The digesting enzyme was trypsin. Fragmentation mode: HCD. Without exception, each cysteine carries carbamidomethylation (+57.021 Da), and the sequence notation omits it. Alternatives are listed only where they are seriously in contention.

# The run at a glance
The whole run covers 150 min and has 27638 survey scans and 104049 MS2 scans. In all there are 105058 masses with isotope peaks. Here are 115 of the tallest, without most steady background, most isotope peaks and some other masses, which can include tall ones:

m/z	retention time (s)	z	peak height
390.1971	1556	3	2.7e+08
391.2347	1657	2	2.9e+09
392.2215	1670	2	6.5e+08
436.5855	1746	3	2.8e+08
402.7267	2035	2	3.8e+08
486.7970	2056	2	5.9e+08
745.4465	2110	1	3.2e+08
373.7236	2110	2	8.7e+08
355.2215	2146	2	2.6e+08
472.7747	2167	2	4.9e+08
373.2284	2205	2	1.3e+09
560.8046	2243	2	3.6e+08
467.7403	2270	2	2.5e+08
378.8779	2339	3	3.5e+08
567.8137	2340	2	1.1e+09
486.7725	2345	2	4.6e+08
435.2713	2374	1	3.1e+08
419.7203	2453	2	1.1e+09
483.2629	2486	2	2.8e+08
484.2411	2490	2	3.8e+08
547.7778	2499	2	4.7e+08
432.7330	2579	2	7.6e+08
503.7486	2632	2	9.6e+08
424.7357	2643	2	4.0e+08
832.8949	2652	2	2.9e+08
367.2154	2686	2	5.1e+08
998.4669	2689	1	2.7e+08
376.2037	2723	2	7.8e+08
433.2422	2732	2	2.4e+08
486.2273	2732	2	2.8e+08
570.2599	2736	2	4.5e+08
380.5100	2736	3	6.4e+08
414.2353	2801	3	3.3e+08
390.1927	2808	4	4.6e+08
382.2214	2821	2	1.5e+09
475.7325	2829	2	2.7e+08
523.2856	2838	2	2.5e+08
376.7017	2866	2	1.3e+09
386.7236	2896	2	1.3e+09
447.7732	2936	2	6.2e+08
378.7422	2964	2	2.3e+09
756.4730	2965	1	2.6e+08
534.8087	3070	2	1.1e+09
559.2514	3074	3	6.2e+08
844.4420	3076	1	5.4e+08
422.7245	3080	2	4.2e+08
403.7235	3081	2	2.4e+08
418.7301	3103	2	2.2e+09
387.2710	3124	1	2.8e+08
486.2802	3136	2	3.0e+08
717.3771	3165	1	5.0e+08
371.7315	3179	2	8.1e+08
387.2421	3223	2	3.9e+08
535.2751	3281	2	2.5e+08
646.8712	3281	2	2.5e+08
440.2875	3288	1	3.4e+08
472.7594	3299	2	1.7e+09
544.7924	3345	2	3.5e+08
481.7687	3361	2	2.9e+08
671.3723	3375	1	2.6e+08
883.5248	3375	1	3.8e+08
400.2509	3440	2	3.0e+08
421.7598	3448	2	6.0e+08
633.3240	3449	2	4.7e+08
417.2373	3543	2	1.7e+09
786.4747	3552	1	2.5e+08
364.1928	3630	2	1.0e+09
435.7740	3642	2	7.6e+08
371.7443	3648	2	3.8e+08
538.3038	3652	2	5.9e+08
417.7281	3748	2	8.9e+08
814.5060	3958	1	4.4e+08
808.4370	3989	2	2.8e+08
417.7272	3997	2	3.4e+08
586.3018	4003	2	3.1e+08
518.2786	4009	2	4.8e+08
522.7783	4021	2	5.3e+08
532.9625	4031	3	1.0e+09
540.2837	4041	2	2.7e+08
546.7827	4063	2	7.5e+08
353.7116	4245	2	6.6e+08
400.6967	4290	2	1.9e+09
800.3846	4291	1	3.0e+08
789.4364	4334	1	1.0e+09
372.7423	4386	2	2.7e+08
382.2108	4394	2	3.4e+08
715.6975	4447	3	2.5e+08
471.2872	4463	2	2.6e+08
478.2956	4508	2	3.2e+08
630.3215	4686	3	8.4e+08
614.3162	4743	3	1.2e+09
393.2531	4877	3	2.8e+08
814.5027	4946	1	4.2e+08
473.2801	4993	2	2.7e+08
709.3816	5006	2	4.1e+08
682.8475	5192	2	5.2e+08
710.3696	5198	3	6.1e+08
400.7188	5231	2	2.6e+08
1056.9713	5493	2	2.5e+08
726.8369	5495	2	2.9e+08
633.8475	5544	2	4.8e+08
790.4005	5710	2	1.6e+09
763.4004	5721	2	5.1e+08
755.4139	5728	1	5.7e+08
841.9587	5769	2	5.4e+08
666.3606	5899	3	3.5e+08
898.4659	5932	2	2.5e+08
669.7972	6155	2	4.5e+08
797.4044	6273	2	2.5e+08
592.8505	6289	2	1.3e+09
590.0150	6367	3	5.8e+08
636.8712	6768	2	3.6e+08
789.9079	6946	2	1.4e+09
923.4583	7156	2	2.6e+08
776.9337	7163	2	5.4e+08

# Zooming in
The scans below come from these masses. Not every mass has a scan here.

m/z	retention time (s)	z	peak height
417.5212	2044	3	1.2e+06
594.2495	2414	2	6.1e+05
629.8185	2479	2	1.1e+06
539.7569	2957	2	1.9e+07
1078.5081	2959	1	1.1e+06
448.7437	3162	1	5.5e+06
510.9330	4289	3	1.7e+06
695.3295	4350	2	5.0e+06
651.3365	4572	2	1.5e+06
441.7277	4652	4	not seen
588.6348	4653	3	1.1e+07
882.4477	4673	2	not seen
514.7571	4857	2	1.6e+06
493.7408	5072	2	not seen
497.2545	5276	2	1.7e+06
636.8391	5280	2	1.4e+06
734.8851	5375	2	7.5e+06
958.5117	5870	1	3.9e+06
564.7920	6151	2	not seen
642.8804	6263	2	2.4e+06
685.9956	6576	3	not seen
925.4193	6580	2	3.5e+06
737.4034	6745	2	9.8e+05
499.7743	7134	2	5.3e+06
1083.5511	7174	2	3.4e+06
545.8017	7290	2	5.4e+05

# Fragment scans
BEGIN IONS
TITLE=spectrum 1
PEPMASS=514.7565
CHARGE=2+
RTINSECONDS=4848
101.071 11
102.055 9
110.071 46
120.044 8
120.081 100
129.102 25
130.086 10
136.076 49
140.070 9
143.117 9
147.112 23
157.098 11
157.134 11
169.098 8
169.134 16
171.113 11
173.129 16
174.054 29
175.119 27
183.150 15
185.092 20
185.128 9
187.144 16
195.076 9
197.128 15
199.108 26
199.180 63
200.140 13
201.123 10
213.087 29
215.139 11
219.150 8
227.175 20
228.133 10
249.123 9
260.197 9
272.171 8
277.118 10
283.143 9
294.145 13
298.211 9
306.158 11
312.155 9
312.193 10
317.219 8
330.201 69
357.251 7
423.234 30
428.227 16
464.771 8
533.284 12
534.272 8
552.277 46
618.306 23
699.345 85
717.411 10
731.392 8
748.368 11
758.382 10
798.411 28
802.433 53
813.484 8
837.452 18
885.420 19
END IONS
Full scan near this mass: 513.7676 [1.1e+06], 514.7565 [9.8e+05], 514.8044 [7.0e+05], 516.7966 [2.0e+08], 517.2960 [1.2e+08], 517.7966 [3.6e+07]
Putative peptide: ETVFEFTR 0.98
Ions assigned:
m/z 175.12: y1
m/z 423.23: y3
m/z 552.28: y4
m/z 699.35: y5
m/z 798.41: y6
m/z 213.09: b2-18
m/z 312.16: b3-18
m/z 102.06: a1
m/z 120.08: immonium F

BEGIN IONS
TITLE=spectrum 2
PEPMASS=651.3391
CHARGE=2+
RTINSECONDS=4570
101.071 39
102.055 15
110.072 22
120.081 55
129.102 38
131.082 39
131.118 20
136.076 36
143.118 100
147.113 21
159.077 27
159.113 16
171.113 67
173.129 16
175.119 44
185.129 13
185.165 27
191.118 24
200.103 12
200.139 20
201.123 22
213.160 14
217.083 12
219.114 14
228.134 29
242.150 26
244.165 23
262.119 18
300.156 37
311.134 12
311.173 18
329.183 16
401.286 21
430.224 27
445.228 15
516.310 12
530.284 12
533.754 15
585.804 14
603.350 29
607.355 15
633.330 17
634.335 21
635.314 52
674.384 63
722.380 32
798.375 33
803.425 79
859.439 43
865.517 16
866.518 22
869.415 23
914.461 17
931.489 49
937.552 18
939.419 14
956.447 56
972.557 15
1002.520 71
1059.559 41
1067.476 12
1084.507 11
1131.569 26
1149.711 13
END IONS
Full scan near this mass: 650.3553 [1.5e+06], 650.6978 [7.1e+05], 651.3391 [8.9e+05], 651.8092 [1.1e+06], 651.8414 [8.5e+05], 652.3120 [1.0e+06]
Putative peptide: GIEAQEASDLIR 0.99
Ions assigned:
m/z 175.12: y1
m/z 401.29: y3
m/z 516.31: y4
m/z 603.35: y5
m/z 674.38: y6
m/z 803.43: y7
m/z 931.49: y8
m/z 1002.52: y9
m/z 1131.57: y10
m/z 171.11: b2
m/z 300.16: b3
m/z 329.18: y6-17(2+)
m/z 914.46: y8-17
m/z 143.12: a2
m/z 101.07: immonium Q
m/z 102.06: immonium E

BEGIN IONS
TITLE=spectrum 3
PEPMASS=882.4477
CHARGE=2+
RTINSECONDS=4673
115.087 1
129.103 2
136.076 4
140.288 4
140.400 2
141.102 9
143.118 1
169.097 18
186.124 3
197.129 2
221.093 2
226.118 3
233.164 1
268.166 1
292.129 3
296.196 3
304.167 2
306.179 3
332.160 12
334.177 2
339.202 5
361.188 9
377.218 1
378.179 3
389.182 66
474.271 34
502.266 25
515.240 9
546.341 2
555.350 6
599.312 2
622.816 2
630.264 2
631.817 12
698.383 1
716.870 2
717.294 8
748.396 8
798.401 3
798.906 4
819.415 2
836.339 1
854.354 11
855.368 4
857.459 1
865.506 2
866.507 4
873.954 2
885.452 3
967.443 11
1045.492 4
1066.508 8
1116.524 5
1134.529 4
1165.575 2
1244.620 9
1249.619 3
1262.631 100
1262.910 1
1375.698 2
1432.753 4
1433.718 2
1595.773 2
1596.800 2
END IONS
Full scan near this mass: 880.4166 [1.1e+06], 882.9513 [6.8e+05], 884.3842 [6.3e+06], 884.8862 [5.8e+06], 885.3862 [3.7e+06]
Putative peptide: PAYGIPVVLHSDHCAK 0.99
Ions assigned:
m/z 378.18: y3
m/z 515.24: y4
m/z 630.26: y5
m/z 717.29: y6
m/z 854.35: y7
m/z 967.44: y8
m/z 1066.51: y9
m/z 1165.58: y10
m/z 1262.63: y11
m/z 631.82: y11(2+)
m/z 1375.70: y12
m/z 1432.75: y13
m/z 716.87: y13(2+)
m/z 1595.77: y14
m/z 798.40: y14(2+)
m/z 169.10: b2
m/z 332.16: b3
m/z 389.18: b4
m/z 502.27: b5
m/z 599.31: b6
m/z 698.38: b7
m/z 129.10: y1-18
m/z 836.34: y7-18
m/z 1244.62: y11-18
m/z 622.82: y11-18(2+)
m/z 141.10: a2
m/z 304.17: a3
m/z 361.19: a4
m/z 474.27: a5
m/z 197.13: int(PV)
m/z 221.09: int(YG)
m/z 268.17: int(GIP)
m/z 292.13: int(AYG)
m/z 296.20: int(PVV)
m/z 334.18: int(YGI)
m/z 546.34: int(PVVLH)
m/z 136.08: immonium Y
m/z 798.91: y14(2+) M+1

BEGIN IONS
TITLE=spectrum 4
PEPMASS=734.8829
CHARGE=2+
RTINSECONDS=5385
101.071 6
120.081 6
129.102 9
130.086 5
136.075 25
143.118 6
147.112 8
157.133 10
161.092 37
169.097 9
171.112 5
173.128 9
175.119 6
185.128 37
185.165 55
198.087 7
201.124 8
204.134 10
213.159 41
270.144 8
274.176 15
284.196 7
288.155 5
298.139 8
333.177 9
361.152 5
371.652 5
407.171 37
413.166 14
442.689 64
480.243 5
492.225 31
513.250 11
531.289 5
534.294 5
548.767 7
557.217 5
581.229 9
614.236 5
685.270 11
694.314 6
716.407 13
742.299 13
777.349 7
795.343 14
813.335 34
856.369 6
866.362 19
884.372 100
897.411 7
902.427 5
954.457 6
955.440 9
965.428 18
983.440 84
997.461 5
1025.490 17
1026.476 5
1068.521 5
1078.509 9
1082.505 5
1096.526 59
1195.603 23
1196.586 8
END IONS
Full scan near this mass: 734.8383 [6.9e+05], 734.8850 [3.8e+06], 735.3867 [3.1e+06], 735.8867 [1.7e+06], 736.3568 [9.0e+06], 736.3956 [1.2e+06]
Putative peptide: IVPAEDGSGAGAAVIAA 0.90
Ions assigned:
m/z 161.09: y2
m/z 274.18: y3
m/z 213.16: b2
m/z 954.46: b11
m/z 1025.49: b12
m/z 1096.53: b13
m/z 1195.60: b14
m/z 1078.51: b13-18
m/z 185.17: a2
m/z 284.20: int(AVI)
m/z 298.14: int(PAE)
m/z 413.17: int(PAED)
m/z 557.22: int(PAEDGS)

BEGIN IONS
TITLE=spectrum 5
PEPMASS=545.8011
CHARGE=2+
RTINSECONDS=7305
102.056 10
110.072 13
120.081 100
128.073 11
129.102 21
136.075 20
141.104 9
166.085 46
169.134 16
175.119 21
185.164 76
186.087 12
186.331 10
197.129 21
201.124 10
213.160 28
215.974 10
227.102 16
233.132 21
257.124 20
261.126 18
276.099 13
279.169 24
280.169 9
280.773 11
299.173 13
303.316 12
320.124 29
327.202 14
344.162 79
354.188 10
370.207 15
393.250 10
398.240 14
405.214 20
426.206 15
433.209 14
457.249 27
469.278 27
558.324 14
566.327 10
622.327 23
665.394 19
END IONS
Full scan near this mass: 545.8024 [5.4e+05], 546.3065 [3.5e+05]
Putative peptide: LVNAAPVM(ox)LF 0.99
Ions assigned:
m/z 166.09: y1
m/z 279.17: y2
m/z 426.21: y3
m/z 622.33: y5
m/z 213.16: b2
m/z 327.20: b3
m/z 398.24: b4
m/z 469.28: b5
m/z 566.33: b6
m/z 665.39: b7
m/z 558.32: y5-64
m/z 185.16: a2
m/z 169.13: int(PV-28)
m/z 186.09: int(NA)
m/z 197.13: int(PV)
m/z 233.13: int(M(ox)L-28)
m/z 257.12: int(NAA)
m/z 261.13: int(M(ox)L)
m/z 344.16: int(PVM(ox))
m/z 457.25: int(PVM(ox)L)
m/z 120.08: immonium F

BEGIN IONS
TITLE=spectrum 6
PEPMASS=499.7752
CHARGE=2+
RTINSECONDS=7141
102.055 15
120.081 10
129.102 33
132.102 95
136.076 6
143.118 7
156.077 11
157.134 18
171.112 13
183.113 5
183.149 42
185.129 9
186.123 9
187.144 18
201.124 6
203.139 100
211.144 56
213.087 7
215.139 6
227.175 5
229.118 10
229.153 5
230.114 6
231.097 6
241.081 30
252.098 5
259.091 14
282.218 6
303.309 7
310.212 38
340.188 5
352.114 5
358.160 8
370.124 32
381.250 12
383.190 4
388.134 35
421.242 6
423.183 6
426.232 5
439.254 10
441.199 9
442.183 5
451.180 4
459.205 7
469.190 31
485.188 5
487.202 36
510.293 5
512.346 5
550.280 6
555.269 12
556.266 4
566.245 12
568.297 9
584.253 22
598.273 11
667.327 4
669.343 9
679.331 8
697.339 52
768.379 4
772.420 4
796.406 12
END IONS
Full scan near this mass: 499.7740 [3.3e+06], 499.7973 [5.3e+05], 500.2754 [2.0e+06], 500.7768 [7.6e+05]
Putative peptide: EEEVPLVAL 0.99
Ions assigned:
m/z 132.10: y1
m/z 203.14: y2
m/z 512.35: y5
m/z 259.09: b2
m/z 388.13: b3
m/z 487.20: b4
m/z 584.25: b5
m/z 697.34: b6
m/z 796.41: b7
m/z 185.13: y2-18
m/z 241.08: b2-18
m/z 370.12: b3-18
m/z 469.19: b4-18
m/z 566.25: b5-18
m/z 679.33: b6-18
m/z 102.06: a1
m/z 231.10: a2
m/z 459.21: a4
m/z 669.34: a6
m/z 143.12: int(VA-28)
m/z 171.11: int(VA)
m/z 183.15: int(PL-28)
m/z 201.12: int(EV-28)
m/z 211.14: int(PL)
m/z 229.12: int(EV)
m/z 310.21: int(VPL)
m/z 358.16: int(EEV)
m/z 381.25: int(PLVA)
m/z 439.25: int(EVPL)

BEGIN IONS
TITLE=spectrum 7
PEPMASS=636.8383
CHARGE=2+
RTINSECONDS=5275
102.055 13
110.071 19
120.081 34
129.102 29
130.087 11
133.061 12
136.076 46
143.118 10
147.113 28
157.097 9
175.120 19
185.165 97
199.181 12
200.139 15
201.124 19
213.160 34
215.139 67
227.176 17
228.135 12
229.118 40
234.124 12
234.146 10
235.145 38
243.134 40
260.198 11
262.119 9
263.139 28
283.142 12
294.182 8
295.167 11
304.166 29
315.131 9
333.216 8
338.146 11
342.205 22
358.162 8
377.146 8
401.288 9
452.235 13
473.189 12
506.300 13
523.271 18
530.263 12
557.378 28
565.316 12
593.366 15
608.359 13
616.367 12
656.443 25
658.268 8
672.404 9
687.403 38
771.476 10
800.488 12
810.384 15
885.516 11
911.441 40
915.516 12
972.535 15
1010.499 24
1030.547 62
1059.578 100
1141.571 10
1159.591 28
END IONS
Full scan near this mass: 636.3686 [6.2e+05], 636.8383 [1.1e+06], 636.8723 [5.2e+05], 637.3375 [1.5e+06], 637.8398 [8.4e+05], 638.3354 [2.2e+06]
Putative peptide: IEDDIAENIIK 0.99
Ions assigned:
m/z 147.11: y1
m/z 260.20: y2
m/z 616.37: y5
m/z 687.40: y6
m/z 800.49: y7
m/z 915.52: y8
m/z 1030.55: y9
m/z 1159.59: y10
m/z 243.13: b2
m/z 358.16: b3
m/z 473.19: b4
m/z 129.10: y1-18
m/z 130.09: y1-17
m/z 1141.57: y10-18
m/z 215.14: a2
m/z 315.13: int(AEN)
m/z 102.06: immonium E

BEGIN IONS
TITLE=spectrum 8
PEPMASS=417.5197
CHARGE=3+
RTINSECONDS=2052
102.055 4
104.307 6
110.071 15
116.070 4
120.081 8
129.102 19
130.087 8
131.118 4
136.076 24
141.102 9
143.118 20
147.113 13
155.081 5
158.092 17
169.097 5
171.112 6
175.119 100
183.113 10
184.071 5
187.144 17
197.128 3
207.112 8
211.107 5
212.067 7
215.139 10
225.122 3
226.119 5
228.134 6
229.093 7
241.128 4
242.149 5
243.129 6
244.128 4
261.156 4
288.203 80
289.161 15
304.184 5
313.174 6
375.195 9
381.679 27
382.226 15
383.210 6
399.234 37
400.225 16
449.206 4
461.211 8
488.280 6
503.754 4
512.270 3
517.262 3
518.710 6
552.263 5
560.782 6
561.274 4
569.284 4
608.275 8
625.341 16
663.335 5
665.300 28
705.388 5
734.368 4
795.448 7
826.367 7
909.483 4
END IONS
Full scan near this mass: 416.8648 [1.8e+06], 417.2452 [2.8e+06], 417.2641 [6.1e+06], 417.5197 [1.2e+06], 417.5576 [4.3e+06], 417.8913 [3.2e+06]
Putative peptide: TLCSHDENFK 0.30
Ions assigned:
m/z 147.11: y1
m/z 518.71: y8(2+)
m/z 215.14: b2
m/z 129.10: y1-18
m/z 130.09: y1-17
m/z 197.13: b2-18
m/z 187.14: a2
m/z 102.06: immonium E
m/z 110.07: immonium H
m/z 120.08: immonium F

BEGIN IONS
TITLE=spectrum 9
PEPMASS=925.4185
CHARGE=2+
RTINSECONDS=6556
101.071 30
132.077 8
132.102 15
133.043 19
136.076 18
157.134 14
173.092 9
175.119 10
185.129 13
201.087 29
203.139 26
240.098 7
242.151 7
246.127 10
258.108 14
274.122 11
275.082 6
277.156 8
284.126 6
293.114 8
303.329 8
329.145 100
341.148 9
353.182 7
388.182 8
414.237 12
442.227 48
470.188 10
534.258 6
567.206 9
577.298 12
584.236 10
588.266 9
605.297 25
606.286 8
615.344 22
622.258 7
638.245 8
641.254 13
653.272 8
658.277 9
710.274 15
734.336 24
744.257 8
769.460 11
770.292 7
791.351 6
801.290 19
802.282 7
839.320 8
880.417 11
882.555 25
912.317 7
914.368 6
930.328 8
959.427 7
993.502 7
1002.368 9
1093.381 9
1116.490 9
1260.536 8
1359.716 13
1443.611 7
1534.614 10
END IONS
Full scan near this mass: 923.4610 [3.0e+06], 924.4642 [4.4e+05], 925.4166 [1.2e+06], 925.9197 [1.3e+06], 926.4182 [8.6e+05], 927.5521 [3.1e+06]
Putative peptide: AEQLYEGPADDANCIAI 0.99
Ions assigned:
m/z 132.10: y1
m/z 203.14: y2
m/z 1116.49: y11
m/z 201.09: b2
m/z 329.15: b3
m/z 442.23: b4
m/z 605.30: b5
m/z 734.34: b6
m/z 791.35: b7
m/z 1260.54: b12
m/z 1534.61: b14
m/z 185.13: y2-18
m/z 588.27: b5-17
m/z 173.09: a2
m/z 414.24: a4
m/z 577.30: a5
m/z 284.13: int(EGP)
m/z 470.19: int(PADDA)
m/z 534.26: int(EQLY)
m/z 101.07: immonium Q
m/z 133.04: immonium C(cam)
m/z 136.08: immonium Y

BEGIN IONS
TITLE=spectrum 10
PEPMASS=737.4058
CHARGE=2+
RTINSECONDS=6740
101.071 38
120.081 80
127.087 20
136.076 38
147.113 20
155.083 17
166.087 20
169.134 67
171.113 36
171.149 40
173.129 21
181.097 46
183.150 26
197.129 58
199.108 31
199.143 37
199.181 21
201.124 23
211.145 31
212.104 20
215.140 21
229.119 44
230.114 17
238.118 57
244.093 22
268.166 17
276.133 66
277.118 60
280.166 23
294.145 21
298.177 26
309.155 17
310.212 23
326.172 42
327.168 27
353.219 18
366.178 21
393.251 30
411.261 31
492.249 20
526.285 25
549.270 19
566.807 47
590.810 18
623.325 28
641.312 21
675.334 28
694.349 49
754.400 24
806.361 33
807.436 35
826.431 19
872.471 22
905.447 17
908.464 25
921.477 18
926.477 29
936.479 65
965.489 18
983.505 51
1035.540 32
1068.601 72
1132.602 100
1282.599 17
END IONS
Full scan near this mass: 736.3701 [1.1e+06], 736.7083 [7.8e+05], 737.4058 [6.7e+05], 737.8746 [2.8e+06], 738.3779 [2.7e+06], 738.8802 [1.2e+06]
Putative peptide: IDIPVELALM(ox)TSR 0.99
Ions assigned:
m/z 623.33: y5
m/z 694.35: y6
m/z 807.44: y7
m/z 936.48: y8
m/z 1035.54: y9
m/z 1132.60: y10
m/z 566.81: y10(2+)
m/z 229.12: b2
m/z 1068.60: y10-64
m/z 201.12: a2
m/z 310.21: int(IPV)
m/z 326.17: int(DIP)

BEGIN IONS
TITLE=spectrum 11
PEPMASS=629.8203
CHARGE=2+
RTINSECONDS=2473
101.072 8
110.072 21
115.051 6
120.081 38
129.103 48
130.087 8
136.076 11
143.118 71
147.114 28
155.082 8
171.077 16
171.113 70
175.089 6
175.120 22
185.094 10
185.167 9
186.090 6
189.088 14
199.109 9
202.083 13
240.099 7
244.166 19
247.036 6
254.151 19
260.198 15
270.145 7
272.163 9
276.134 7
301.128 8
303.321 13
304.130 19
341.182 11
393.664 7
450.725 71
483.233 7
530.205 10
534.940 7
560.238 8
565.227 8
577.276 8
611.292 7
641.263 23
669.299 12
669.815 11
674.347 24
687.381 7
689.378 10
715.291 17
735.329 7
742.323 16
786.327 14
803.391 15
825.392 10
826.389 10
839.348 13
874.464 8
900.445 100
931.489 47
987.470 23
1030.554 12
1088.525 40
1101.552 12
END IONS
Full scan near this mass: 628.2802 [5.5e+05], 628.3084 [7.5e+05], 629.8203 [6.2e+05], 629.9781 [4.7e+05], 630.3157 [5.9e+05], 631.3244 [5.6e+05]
Putative peptide: AVTSPEGQNDLK 0.99
Ions assigned:
m/z 147.11: y1
m/z 260.20: y2
m/z 674.35: y6
m/z 803.39: y7
m/z 900.45: y8
m/z 450.73: y8(2+)
m/z 987.47: y9
m/z 1088.53: y10
m/z 171.11: b2
m/z 272.16: b3
m/z 129.10: y1-18
m/z 130.09: y1-17
m/z 254.15: b3-18
m/z 341.18: b4-18
m/z 143.12: a2
m/z 244.17: a3
m/z 171.08: int(TS-18)
m/z 185.09: int(SP)
m/z 189.09: int(TS)
m/z 101.07: immonium Q
Likely also present: TPTDDANAAVGGQDTTKPK (3+, m/z 629.64): b2 199.11, b7 715.29, b8 786.33, y8 874.46, y9 931.49, y10 1030.55

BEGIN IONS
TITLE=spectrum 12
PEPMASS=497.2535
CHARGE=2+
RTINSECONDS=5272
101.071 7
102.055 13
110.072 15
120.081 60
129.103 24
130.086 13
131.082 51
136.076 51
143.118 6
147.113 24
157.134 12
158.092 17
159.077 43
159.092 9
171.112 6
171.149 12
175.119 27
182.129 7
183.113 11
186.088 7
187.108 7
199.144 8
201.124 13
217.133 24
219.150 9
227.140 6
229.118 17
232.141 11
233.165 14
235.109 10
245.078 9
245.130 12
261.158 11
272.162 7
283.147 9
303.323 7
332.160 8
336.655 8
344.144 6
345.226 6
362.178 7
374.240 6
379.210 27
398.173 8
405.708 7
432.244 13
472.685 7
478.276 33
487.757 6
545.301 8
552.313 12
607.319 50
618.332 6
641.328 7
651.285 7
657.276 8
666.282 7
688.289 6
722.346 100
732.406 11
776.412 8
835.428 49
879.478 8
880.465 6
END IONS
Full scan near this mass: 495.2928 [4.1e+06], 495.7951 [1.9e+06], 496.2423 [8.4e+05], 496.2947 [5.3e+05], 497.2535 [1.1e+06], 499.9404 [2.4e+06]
Putative peptide: SALDEVFGR 0.99
Ions assigned:
m/z 175.12: y1
m/z 232.14: y2
m/z 379.21: y3
m/z 478.28: y4
m/z 607.32: y5
m/z 722.35: y6
m/z 835.43: y7
m/z 159.08: b2
m/z 272.16: b3
m/z 158.09: y1-17
m/z 362.18: y3-17
m/z 131.08: a2
m/z 201.12: int(LD-28)
m/z 229.12: int(LD)
m/z 245.08: int(DE)
m/z 344.14: int(DEV)
m/z 102.06: immonium E
m/z 120.08: immonium F

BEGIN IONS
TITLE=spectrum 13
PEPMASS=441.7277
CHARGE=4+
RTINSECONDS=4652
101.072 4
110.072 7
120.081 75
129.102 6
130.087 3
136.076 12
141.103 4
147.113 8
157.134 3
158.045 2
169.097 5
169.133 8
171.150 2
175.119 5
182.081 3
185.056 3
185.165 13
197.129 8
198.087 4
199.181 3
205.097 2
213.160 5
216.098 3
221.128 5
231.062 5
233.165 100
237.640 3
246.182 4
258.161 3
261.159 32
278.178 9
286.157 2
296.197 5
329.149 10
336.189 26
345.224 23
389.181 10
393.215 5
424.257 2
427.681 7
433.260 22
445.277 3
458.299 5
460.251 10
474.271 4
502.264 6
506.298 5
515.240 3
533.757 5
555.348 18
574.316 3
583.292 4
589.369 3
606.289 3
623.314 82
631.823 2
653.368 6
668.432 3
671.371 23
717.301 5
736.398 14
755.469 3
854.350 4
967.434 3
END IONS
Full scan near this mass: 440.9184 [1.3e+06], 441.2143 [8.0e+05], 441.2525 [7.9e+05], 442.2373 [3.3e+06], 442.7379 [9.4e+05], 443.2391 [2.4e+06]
The same neutral mass as scan 3, at another charge and at about the same time. The peaks in common include scan 3's b2, b4, b5, y4, y6, y7, y8 and y11(2+).
Putative peptide: PAYGIPVVLHSDHCAK 0.99
Ions assigned:
m/z 147.11: y1
m/z 515.24: y4
m/z 717.30: y6
m/z 854.35: y7
m/z 427.68: y7(2+)
m/z 967.43: y8
m/z 533.76: y9(2+)
m/z 583.29: y10(2+)
m/z 631.82: y11(2+)
m/z 169.10: b2
m/z 389.18: b4
m/z 502.26: b5
m/z 129.10: y1-18
m/z 130.09: y1-17
m/z 141.10: a2
m/z 474.27: a5
m/z 296.20: int(PVV)
m/z 110.07: immonium H
m/z 136.08: immonium Y

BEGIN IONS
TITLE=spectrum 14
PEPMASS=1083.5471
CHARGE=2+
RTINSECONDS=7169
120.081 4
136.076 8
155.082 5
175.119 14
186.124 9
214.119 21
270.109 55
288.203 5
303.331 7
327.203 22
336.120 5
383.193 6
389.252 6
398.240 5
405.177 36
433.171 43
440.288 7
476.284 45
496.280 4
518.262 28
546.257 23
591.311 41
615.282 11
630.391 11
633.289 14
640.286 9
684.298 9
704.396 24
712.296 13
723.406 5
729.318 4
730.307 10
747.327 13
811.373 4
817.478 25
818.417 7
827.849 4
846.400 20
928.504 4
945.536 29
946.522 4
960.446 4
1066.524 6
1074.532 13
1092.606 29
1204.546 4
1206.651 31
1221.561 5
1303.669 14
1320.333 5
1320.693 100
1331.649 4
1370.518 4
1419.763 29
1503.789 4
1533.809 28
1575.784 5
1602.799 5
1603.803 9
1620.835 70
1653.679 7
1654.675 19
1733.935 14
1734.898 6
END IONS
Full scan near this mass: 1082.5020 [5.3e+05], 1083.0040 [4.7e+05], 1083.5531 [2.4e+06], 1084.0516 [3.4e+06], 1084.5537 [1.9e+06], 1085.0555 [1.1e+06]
Putative peptide: PGDYLSNVNNFQLIDSTLR 0.99
Ions assigned:
m/z 175.12: y1
m/z 288.20: y2
m/z 389.25: y3
m/z 476.28: y4
m/z 591.31: y5
m/z 704.40: y6
m/z 817.48: y7
m/z 945.54: y8
m/z 1092.61: y9
m/z 1206.65: y10
m/z 1320.69: y11
m/z 1419.76: y12
m/z 1533.81: y13
m/z 1620.84: y14
m/z 1733.94: y15
m/z 155.08: b2
m/z 270.11: b3
m/z 433.17: b4
m/z 546.26: b5
m/z 633.29: b6
m/z 747.33: b7
m/z 846.40: b8
m/z 960.45: b9
m/z 1221.56: b11
m/z 1575.78: b14
m/z 928.50: y8-17
m/z 1303.67: y11-17
m/z 1603.80: y14-17
m/z 615.28: b6-18
m/z 729.32: b7-18
m/z 730.31: b7-17
m/z 405.18: a4
m/z 518.26: a5
m/z 1074.53: precursor-18(2+)
m/z 186.12: int(NV-28)
m/z 214.12: int(NV)
m/z 336.12: int(GDY)
m/z 120.08: immonium F
m/z 136.08: immonium Y

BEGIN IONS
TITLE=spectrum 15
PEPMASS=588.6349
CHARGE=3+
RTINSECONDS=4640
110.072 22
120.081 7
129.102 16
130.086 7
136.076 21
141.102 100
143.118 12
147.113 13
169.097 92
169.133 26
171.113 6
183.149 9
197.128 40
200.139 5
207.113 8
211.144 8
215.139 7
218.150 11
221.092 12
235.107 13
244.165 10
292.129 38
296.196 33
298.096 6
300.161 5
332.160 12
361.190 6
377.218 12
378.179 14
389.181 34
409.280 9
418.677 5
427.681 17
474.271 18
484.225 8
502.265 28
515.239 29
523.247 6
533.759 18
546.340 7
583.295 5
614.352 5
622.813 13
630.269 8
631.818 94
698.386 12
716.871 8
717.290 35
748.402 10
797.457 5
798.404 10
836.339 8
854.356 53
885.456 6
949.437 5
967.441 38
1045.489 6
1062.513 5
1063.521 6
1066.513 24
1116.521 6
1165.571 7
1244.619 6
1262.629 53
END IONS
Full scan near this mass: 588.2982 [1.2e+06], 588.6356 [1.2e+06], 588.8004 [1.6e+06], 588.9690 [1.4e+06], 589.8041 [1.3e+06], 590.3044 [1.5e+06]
Same neutral mass as scan 13, in a different charge state and at about the same time. Shared peaks include that scan's y1, y4, y7, y7(2+), y8, y9(2+), y10(2+) and y11(2+).
Putative peptide: PAYGIPVVLHSDHCAK 0.99
Ions assigned:
m/z 147.11: y1
m/z 218.15: y2
m/z 378.18: y3
m/z 515.24: y4
m/z 630.27: y5
m/z 854.36: y7
m/z 427.68: y7(2+)
m/z 967.44: y8
m/z 484.23: y8(2+)
m/z 1066.51: y9
m/z 533.76: y9(2+)
m/z 1165.57: y10
m/z 583.30: y10(2+)
m/z 1262.63: y11
m/z 631.82: y11(2+)
m/z 716.87: y13(2+)
m/z 798.40: y14(2+)
m/z 169.10: b2
m/z 332.16: b3
m/z 389.18: b4
m/z 502.27: b5
m/z 698.39: b7
m/z 797.46: b8
m/z 129.10: y1-18
m/z 130.09: y1-17
m/z 200.14: y2-18
m/z 836.34: y7-18
m/z 418.68: y7-18(2+)
m/z 949.44: y8-18
m/z 1244.62: y11-18
m/z 622.81: y11-18(2+)
m/z 141.10: a2
m/z 474.27: a5
m/z 143.12: int(GI-28)
m/z 169.13: int(PV-28)
m/z 171.11: int(GI)
m/z 183.15: int(IP-28)
m/z 197.13: int(PV)
m/z 207.11: int(AY-28)
m/z 211.14: int(IP)
m/z 221.09: int(YG)
m/z 235.11: int(AY)
m/z 292.13: int(AYG)
m/z 296.20: int(PVV)
m/z 298.10: int(HC)
m/z 409.28: int(IPVV)
m/z 546.34: int(PVVLH)
m/z 110.07: immonium H
m/z 136.08: immonium Y

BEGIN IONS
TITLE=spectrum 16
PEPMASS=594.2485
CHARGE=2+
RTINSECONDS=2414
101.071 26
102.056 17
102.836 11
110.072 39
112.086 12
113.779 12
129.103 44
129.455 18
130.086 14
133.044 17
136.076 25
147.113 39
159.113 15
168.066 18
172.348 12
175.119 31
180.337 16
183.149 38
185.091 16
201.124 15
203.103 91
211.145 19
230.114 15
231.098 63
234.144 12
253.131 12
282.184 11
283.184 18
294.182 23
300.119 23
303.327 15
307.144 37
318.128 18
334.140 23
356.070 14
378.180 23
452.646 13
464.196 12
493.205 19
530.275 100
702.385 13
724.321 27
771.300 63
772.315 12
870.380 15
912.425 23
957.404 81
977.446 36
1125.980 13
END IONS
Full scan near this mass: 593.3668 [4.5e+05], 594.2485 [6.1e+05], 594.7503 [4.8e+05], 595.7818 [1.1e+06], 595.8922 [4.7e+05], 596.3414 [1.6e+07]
Putative peptide: TESVYDDACK 0.99
Ions assigned:
m/z 147.11: y1
m/z 307.14: y2
m/z 378.18: y3
m/z 493.21: y4
m/z 771.30: y6
m/z 870.38: y7
m/z 957.40: y8
m/z 231.10: b2
m/z 318.13: b3
m/z 129.10: y1-18
m/z 130.09: y1-17
m/z 300.12: b3-18
m/z 203.10: a2
m/z 102.06: immonium E
m/z 133.04: immonium C(cam)
m/z 136.08: immonium Y

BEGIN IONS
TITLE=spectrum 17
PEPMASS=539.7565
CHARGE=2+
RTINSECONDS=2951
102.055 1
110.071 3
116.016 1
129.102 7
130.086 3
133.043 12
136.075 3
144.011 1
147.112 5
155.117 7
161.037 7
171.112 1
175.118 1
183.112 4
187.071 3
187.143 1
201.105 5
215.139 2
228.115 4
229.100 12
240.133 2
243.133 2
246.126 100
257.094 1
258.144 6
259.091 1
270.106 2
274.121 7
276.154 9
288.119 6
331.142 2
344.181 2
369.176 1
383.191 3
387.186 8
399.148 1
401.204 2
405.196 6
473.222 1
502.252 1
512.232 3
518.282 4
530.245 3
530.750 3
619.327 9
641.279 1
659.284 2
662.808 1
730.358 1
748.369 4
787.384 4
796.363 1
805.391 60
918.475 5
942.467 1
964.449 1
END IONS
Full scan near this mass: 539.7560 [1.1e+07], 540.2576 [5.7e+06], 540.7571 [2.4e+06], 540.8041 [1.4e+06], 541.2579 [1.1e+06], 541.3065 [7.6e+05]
Putative peptide: CIGETLEEK 0.99
Ions assigned:
m/z 147.11: y1
m/z 276.15: y2
m/z 405.20: y3
m/z 518.28: y4
m/z 619.33: y5
m/z 748.37: y6
m/z 805.39: y7
m/z 918.48: y8
m/z 274.12: b2
m/z 331.14: b3
m/z 129.10: y1-18
m/z 130.09: y1-17
m/z 258.14: y2-18
m/z 387.19: y3-18
m/z 730.36: y6-18
m/z 787.38: y7-18
m/z 133.04: a1
m/z 246.13: a2
m/z 530.75: precursor-18(2+)
m/z 171.11: int(IG)
m/z 187.07: int(GE)
m/z 187.14: int(TL-28)
m/z 215.14: int(TL)
m/z 243.13: int(LE)
m/z 259.09: int(EE)
m/z 270.11: int(GET-18)
m/z 288.12: int(GET)
m/z 344.18: int(ETL)
m/z 401.20: int(IGET)
m/z 473.22: int(ETLE)
m/z 102.06: immonium E

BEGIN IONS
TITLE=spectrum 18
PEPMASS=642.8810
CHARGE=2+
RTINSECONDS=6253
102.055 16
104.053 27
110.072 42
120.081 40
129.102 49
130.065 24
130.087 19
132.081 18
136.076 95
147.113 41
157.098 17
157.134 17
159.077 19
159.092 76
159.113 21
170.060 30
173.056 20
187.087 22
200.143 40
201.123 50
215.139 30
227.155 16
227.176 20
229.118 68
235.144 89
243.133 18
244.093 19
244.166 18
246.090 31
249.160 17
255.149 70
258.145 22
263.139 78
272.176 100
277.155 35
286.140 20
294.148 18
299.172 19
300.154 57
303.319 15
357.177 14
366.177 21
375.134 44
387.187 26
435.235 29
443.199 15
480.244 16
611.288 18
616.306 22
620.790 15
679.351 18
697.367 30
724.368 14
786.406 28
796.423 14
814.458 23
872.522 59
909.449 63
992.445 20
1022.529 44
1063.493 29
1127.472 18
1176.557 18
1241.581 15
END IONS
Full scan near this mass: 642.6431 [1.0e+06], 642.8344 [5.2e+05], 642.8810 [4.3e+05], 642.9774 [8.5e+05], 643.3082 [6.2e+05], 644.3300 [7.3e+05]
Putative peptide: IDAISQVINIAK 0.70
Ions assigned:
m/z 147.11: y1
m/z 872.52: y8
m/z 229.12: b2
m/z 300.15: b3
m/z 129.10: y1-18
m/z 130.09: y1-17
m/z 201.12: a2

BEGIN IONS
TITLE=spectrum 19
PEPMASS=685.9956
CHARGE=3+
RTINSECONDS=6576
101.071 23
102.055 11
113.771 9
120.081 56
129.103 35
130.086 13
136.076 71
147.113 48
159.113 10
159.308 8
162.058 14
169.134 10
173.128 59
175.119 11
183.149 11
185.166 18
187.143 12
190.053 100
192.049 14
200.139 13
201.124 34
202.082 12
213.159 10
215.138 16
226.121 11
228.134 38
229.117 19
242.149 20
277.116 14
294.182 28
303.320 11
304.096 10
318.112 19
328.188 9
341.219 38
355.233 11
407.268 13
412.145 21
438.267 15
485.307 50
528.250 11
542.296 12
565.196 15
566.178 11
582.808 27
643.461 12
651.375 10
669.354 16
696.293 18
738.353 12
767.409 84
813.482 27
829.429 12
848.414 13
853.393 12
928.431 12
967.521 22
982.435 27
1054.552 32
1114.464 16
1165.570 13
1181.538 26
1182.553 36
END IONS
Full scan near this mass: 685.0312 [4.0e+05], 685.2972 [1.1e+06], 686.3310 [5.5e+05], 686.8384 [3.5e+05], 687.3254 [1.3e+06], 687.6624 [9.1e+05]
Putative peptide: SLYGPNEITVEDDESLFK 0.90
Ions assigned:
m/z 147.11: y1
m/z 294.18: y2
m/z 407.27: y3
m/z 853.39: y7
m/z 982.44: y8
m/z 1182.55: y10
m/z 928.43: y16(2+)
m/z 201.12: b2
m/z 129.10: y1-18
m/z 130.09: y1-17
m/z 173.13: a2
m/z 102.06: immonium E
m/z 120.08: immonium F
m/z 136.08: immonium Y

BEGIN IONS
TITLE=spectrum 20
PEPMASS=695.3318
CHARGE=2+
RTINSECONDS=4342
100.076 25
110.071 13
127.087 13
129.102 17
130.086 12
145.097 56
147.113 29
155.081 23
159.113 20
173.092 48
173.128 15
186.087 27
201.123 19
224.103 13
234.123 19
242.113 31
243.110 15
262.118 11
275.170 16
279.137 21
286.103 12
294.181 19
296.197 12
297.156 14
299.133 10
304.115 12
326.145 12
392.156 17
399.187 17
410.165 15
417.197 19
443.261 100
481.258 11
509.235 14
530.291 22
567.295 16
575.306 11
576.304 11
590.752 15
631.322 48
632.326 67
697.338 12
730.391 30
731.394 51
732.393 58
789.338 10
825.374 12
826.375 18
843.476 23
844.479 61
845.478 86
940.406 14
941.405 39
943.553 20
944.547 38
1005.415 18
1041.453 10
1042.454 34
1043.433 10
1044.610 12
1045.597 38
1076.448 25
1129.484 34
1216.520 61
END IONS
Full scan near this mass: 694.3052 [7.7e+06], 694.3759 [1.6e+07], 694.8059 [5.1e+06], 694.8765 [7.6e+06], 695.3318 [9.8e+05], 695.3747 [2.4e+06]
Putative peptide: LSIATDYSNDYK 0.90
Ions assigned:
m/z 147.11: y1
m/z 789.34: y6
m/z 1005.42: y8
m/z 1076.45: y9
m/z 201.12: b2
m/z 129.10: y1-18
m/z 130.09: y1-17
m/z 296.20: b3-18
m/z 173.13: a2

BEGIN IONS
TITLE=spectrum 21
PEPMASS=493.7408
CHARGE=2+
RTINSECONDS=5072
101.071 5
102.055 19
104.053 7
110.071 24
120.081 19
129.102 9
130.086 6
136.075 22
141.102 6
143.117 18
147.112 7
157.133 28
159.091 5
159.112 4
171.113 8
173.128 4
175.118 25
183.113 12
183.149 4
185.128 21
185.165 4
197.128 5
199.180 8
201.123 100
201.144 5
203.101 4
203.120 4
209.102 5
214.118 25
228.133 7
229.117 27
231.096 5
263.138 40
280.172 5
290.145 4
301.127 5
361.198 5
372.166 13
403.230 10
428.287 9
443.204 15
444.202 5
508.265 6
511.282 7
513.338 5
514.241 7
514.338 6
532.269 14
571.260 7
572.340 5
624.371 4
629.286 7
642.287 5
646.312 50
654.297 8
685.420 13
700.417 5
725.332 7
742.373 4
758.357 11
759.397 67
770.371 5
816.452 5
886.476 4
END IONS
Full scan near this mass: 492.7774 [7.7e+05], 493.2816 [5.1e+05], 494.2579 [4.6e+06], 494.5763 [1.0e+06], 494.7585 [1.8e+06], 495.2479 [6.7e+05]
Putative peptide: EVSYFWR 0.95
Ions assigned:
m/z 175.12: y1
m/z 361.20: y2
m/z 508.27: y3
m/z 758.36: y5
m/z 229.12: b2
m/z 654.30: y4-17
m/z 102.06: a1
m/z 201.12: a2
m/z 120.08: immonium F
m/z 136.08: immonium Y
m/z 159.09: immonium W

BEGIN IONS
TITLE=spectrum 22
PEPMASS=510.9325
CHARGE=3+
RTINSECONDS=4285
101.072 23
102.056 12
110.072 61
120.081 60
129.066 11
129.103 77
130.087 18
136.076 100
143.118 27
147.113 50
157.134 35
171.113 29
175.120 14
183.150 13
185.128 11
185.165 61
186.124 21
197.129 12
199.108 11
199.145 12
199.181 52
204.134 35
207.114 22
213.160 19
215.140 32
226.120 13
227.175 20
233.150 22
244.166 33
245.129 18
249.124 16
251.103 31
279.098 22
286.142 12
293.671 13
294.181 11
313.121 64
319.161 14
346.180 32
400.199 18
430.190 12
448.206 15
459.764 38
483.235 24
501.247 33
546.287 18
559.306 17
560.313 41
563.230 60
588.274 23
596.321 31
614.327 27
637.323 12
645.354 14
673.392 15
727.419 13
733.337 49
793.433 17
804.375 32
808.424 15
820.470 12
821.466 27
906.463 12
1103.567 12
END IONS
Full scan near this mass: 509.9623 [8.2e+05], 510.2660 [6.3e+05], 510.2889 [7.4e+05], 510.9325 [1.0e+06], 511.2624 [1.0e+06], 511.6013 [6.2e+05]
Putative peptide: YVHTIIAGLDEDGK 0.99
Ions assigned:
m/z 147.11: y1
m/z 204.13: y2
m/z 319.16: y3
m/z 448.21: y4
m/z 563.23: y5
m/z 733.34: y7
m/z 804.38: y8
m/z 400.20: b3
m/z 501.25: b4
m/z 614.33: b5
m/z 727.42: b6
m/z 129.10: y1-18
m/z 130.09: y1-17
m/z 186.12: y2-18
m/z 430.19: y4-18
m/z 245.13: b2-18
m/z 483.24: b4-18
m/z 596.32: b5-18
m/z 286.14: int(GLD)
m/z 102.06: immonium E
m/z 110.07: immonium H
m/z 136.08: immonium Y

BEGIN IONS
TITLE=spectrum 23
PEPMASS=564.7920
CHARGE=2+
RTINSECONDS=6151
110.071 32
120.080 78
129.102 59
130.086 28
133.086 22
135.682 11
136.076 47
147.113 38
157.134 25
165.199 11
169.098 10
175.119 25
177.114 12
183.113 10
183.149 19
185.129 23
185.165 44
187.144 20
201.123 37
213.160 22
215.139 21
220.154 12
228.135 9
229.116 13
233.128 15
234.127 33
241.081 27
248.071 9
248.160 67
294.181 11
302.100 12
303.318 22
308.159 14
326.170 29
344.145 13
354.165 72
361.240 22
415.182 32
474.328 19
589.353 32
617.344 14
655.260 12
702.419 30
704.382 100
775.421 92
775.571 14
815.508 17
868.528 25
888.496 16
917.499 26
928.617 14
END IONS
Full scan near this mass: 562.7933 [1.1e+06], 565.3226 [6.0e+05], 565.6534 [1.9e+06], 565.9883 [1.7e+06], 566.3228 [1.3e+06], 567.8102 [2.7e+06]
Putative peptide: (pyro)-QELADDLITK 0.99
Ions assigned:
m/z 147.11: y1
m/z 248.16: y2
m/z 361.24: y3
m/z 474.33: y4
m/z 589.35: y5
m/z 704.38: y6
m/z 775.42: y7
m/z 888.50: y8
m/z 241.08: b2
m/z 354.17: b3
m/z 655.26: b6
m/z 129.10: y1-18
m/z 130.09: y1-17
m/z 326.17: a3
m/z 302.10: int(ADD)
m/z 344.15: int(DDL)
m/z 415.18: int(LADD)

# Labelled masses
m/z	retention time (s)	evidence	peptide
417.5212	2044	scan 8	TLCSHDENFK (only a guess)
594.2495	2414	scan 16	TESVYDDACK
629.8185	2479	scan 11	AVTSPEGQNDLK
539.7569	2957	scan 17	CIGETLEEK
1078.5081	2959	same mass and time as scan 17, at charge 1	CIGETLEEK
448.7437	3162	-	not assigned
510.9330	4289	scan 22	YVHTIIAGLDEDGK
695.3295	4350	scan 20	LSIATDYSNDYK
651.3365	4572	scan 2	GIEAQEASDLIR
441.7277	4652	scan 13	PAYGIPVVLHSDHCAK
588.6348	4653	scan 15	PAYGIPVVLHSDHCAK
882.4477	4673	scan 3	PAYGIPVVLHSDHCAK
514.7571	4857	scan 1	ETVFEFTR
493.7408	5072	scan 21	EVSYFWR
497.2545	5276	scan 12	SALDEVFGR
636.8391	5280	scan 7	IEDDIAENIIK
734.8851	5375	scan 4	IVPAEDGSGAGAAVIAA
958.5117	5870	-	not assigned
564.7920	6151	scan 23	(pyro)-QELADDLITK
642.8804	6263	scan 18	IDAISQVINIAK (uncertain)
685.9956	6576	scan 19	SLYGPNEITVEDDESLFK
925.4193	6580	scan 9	AEQLYEGPADDANCIAI
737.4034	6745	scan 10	IDIPVELALM(ox)TSR
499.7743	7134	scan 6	EEEVPLVAL
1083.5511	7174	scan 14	PGDYLSNVNNFQLIDSTLR
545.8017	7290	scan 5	LVNAAPVM(ox)LF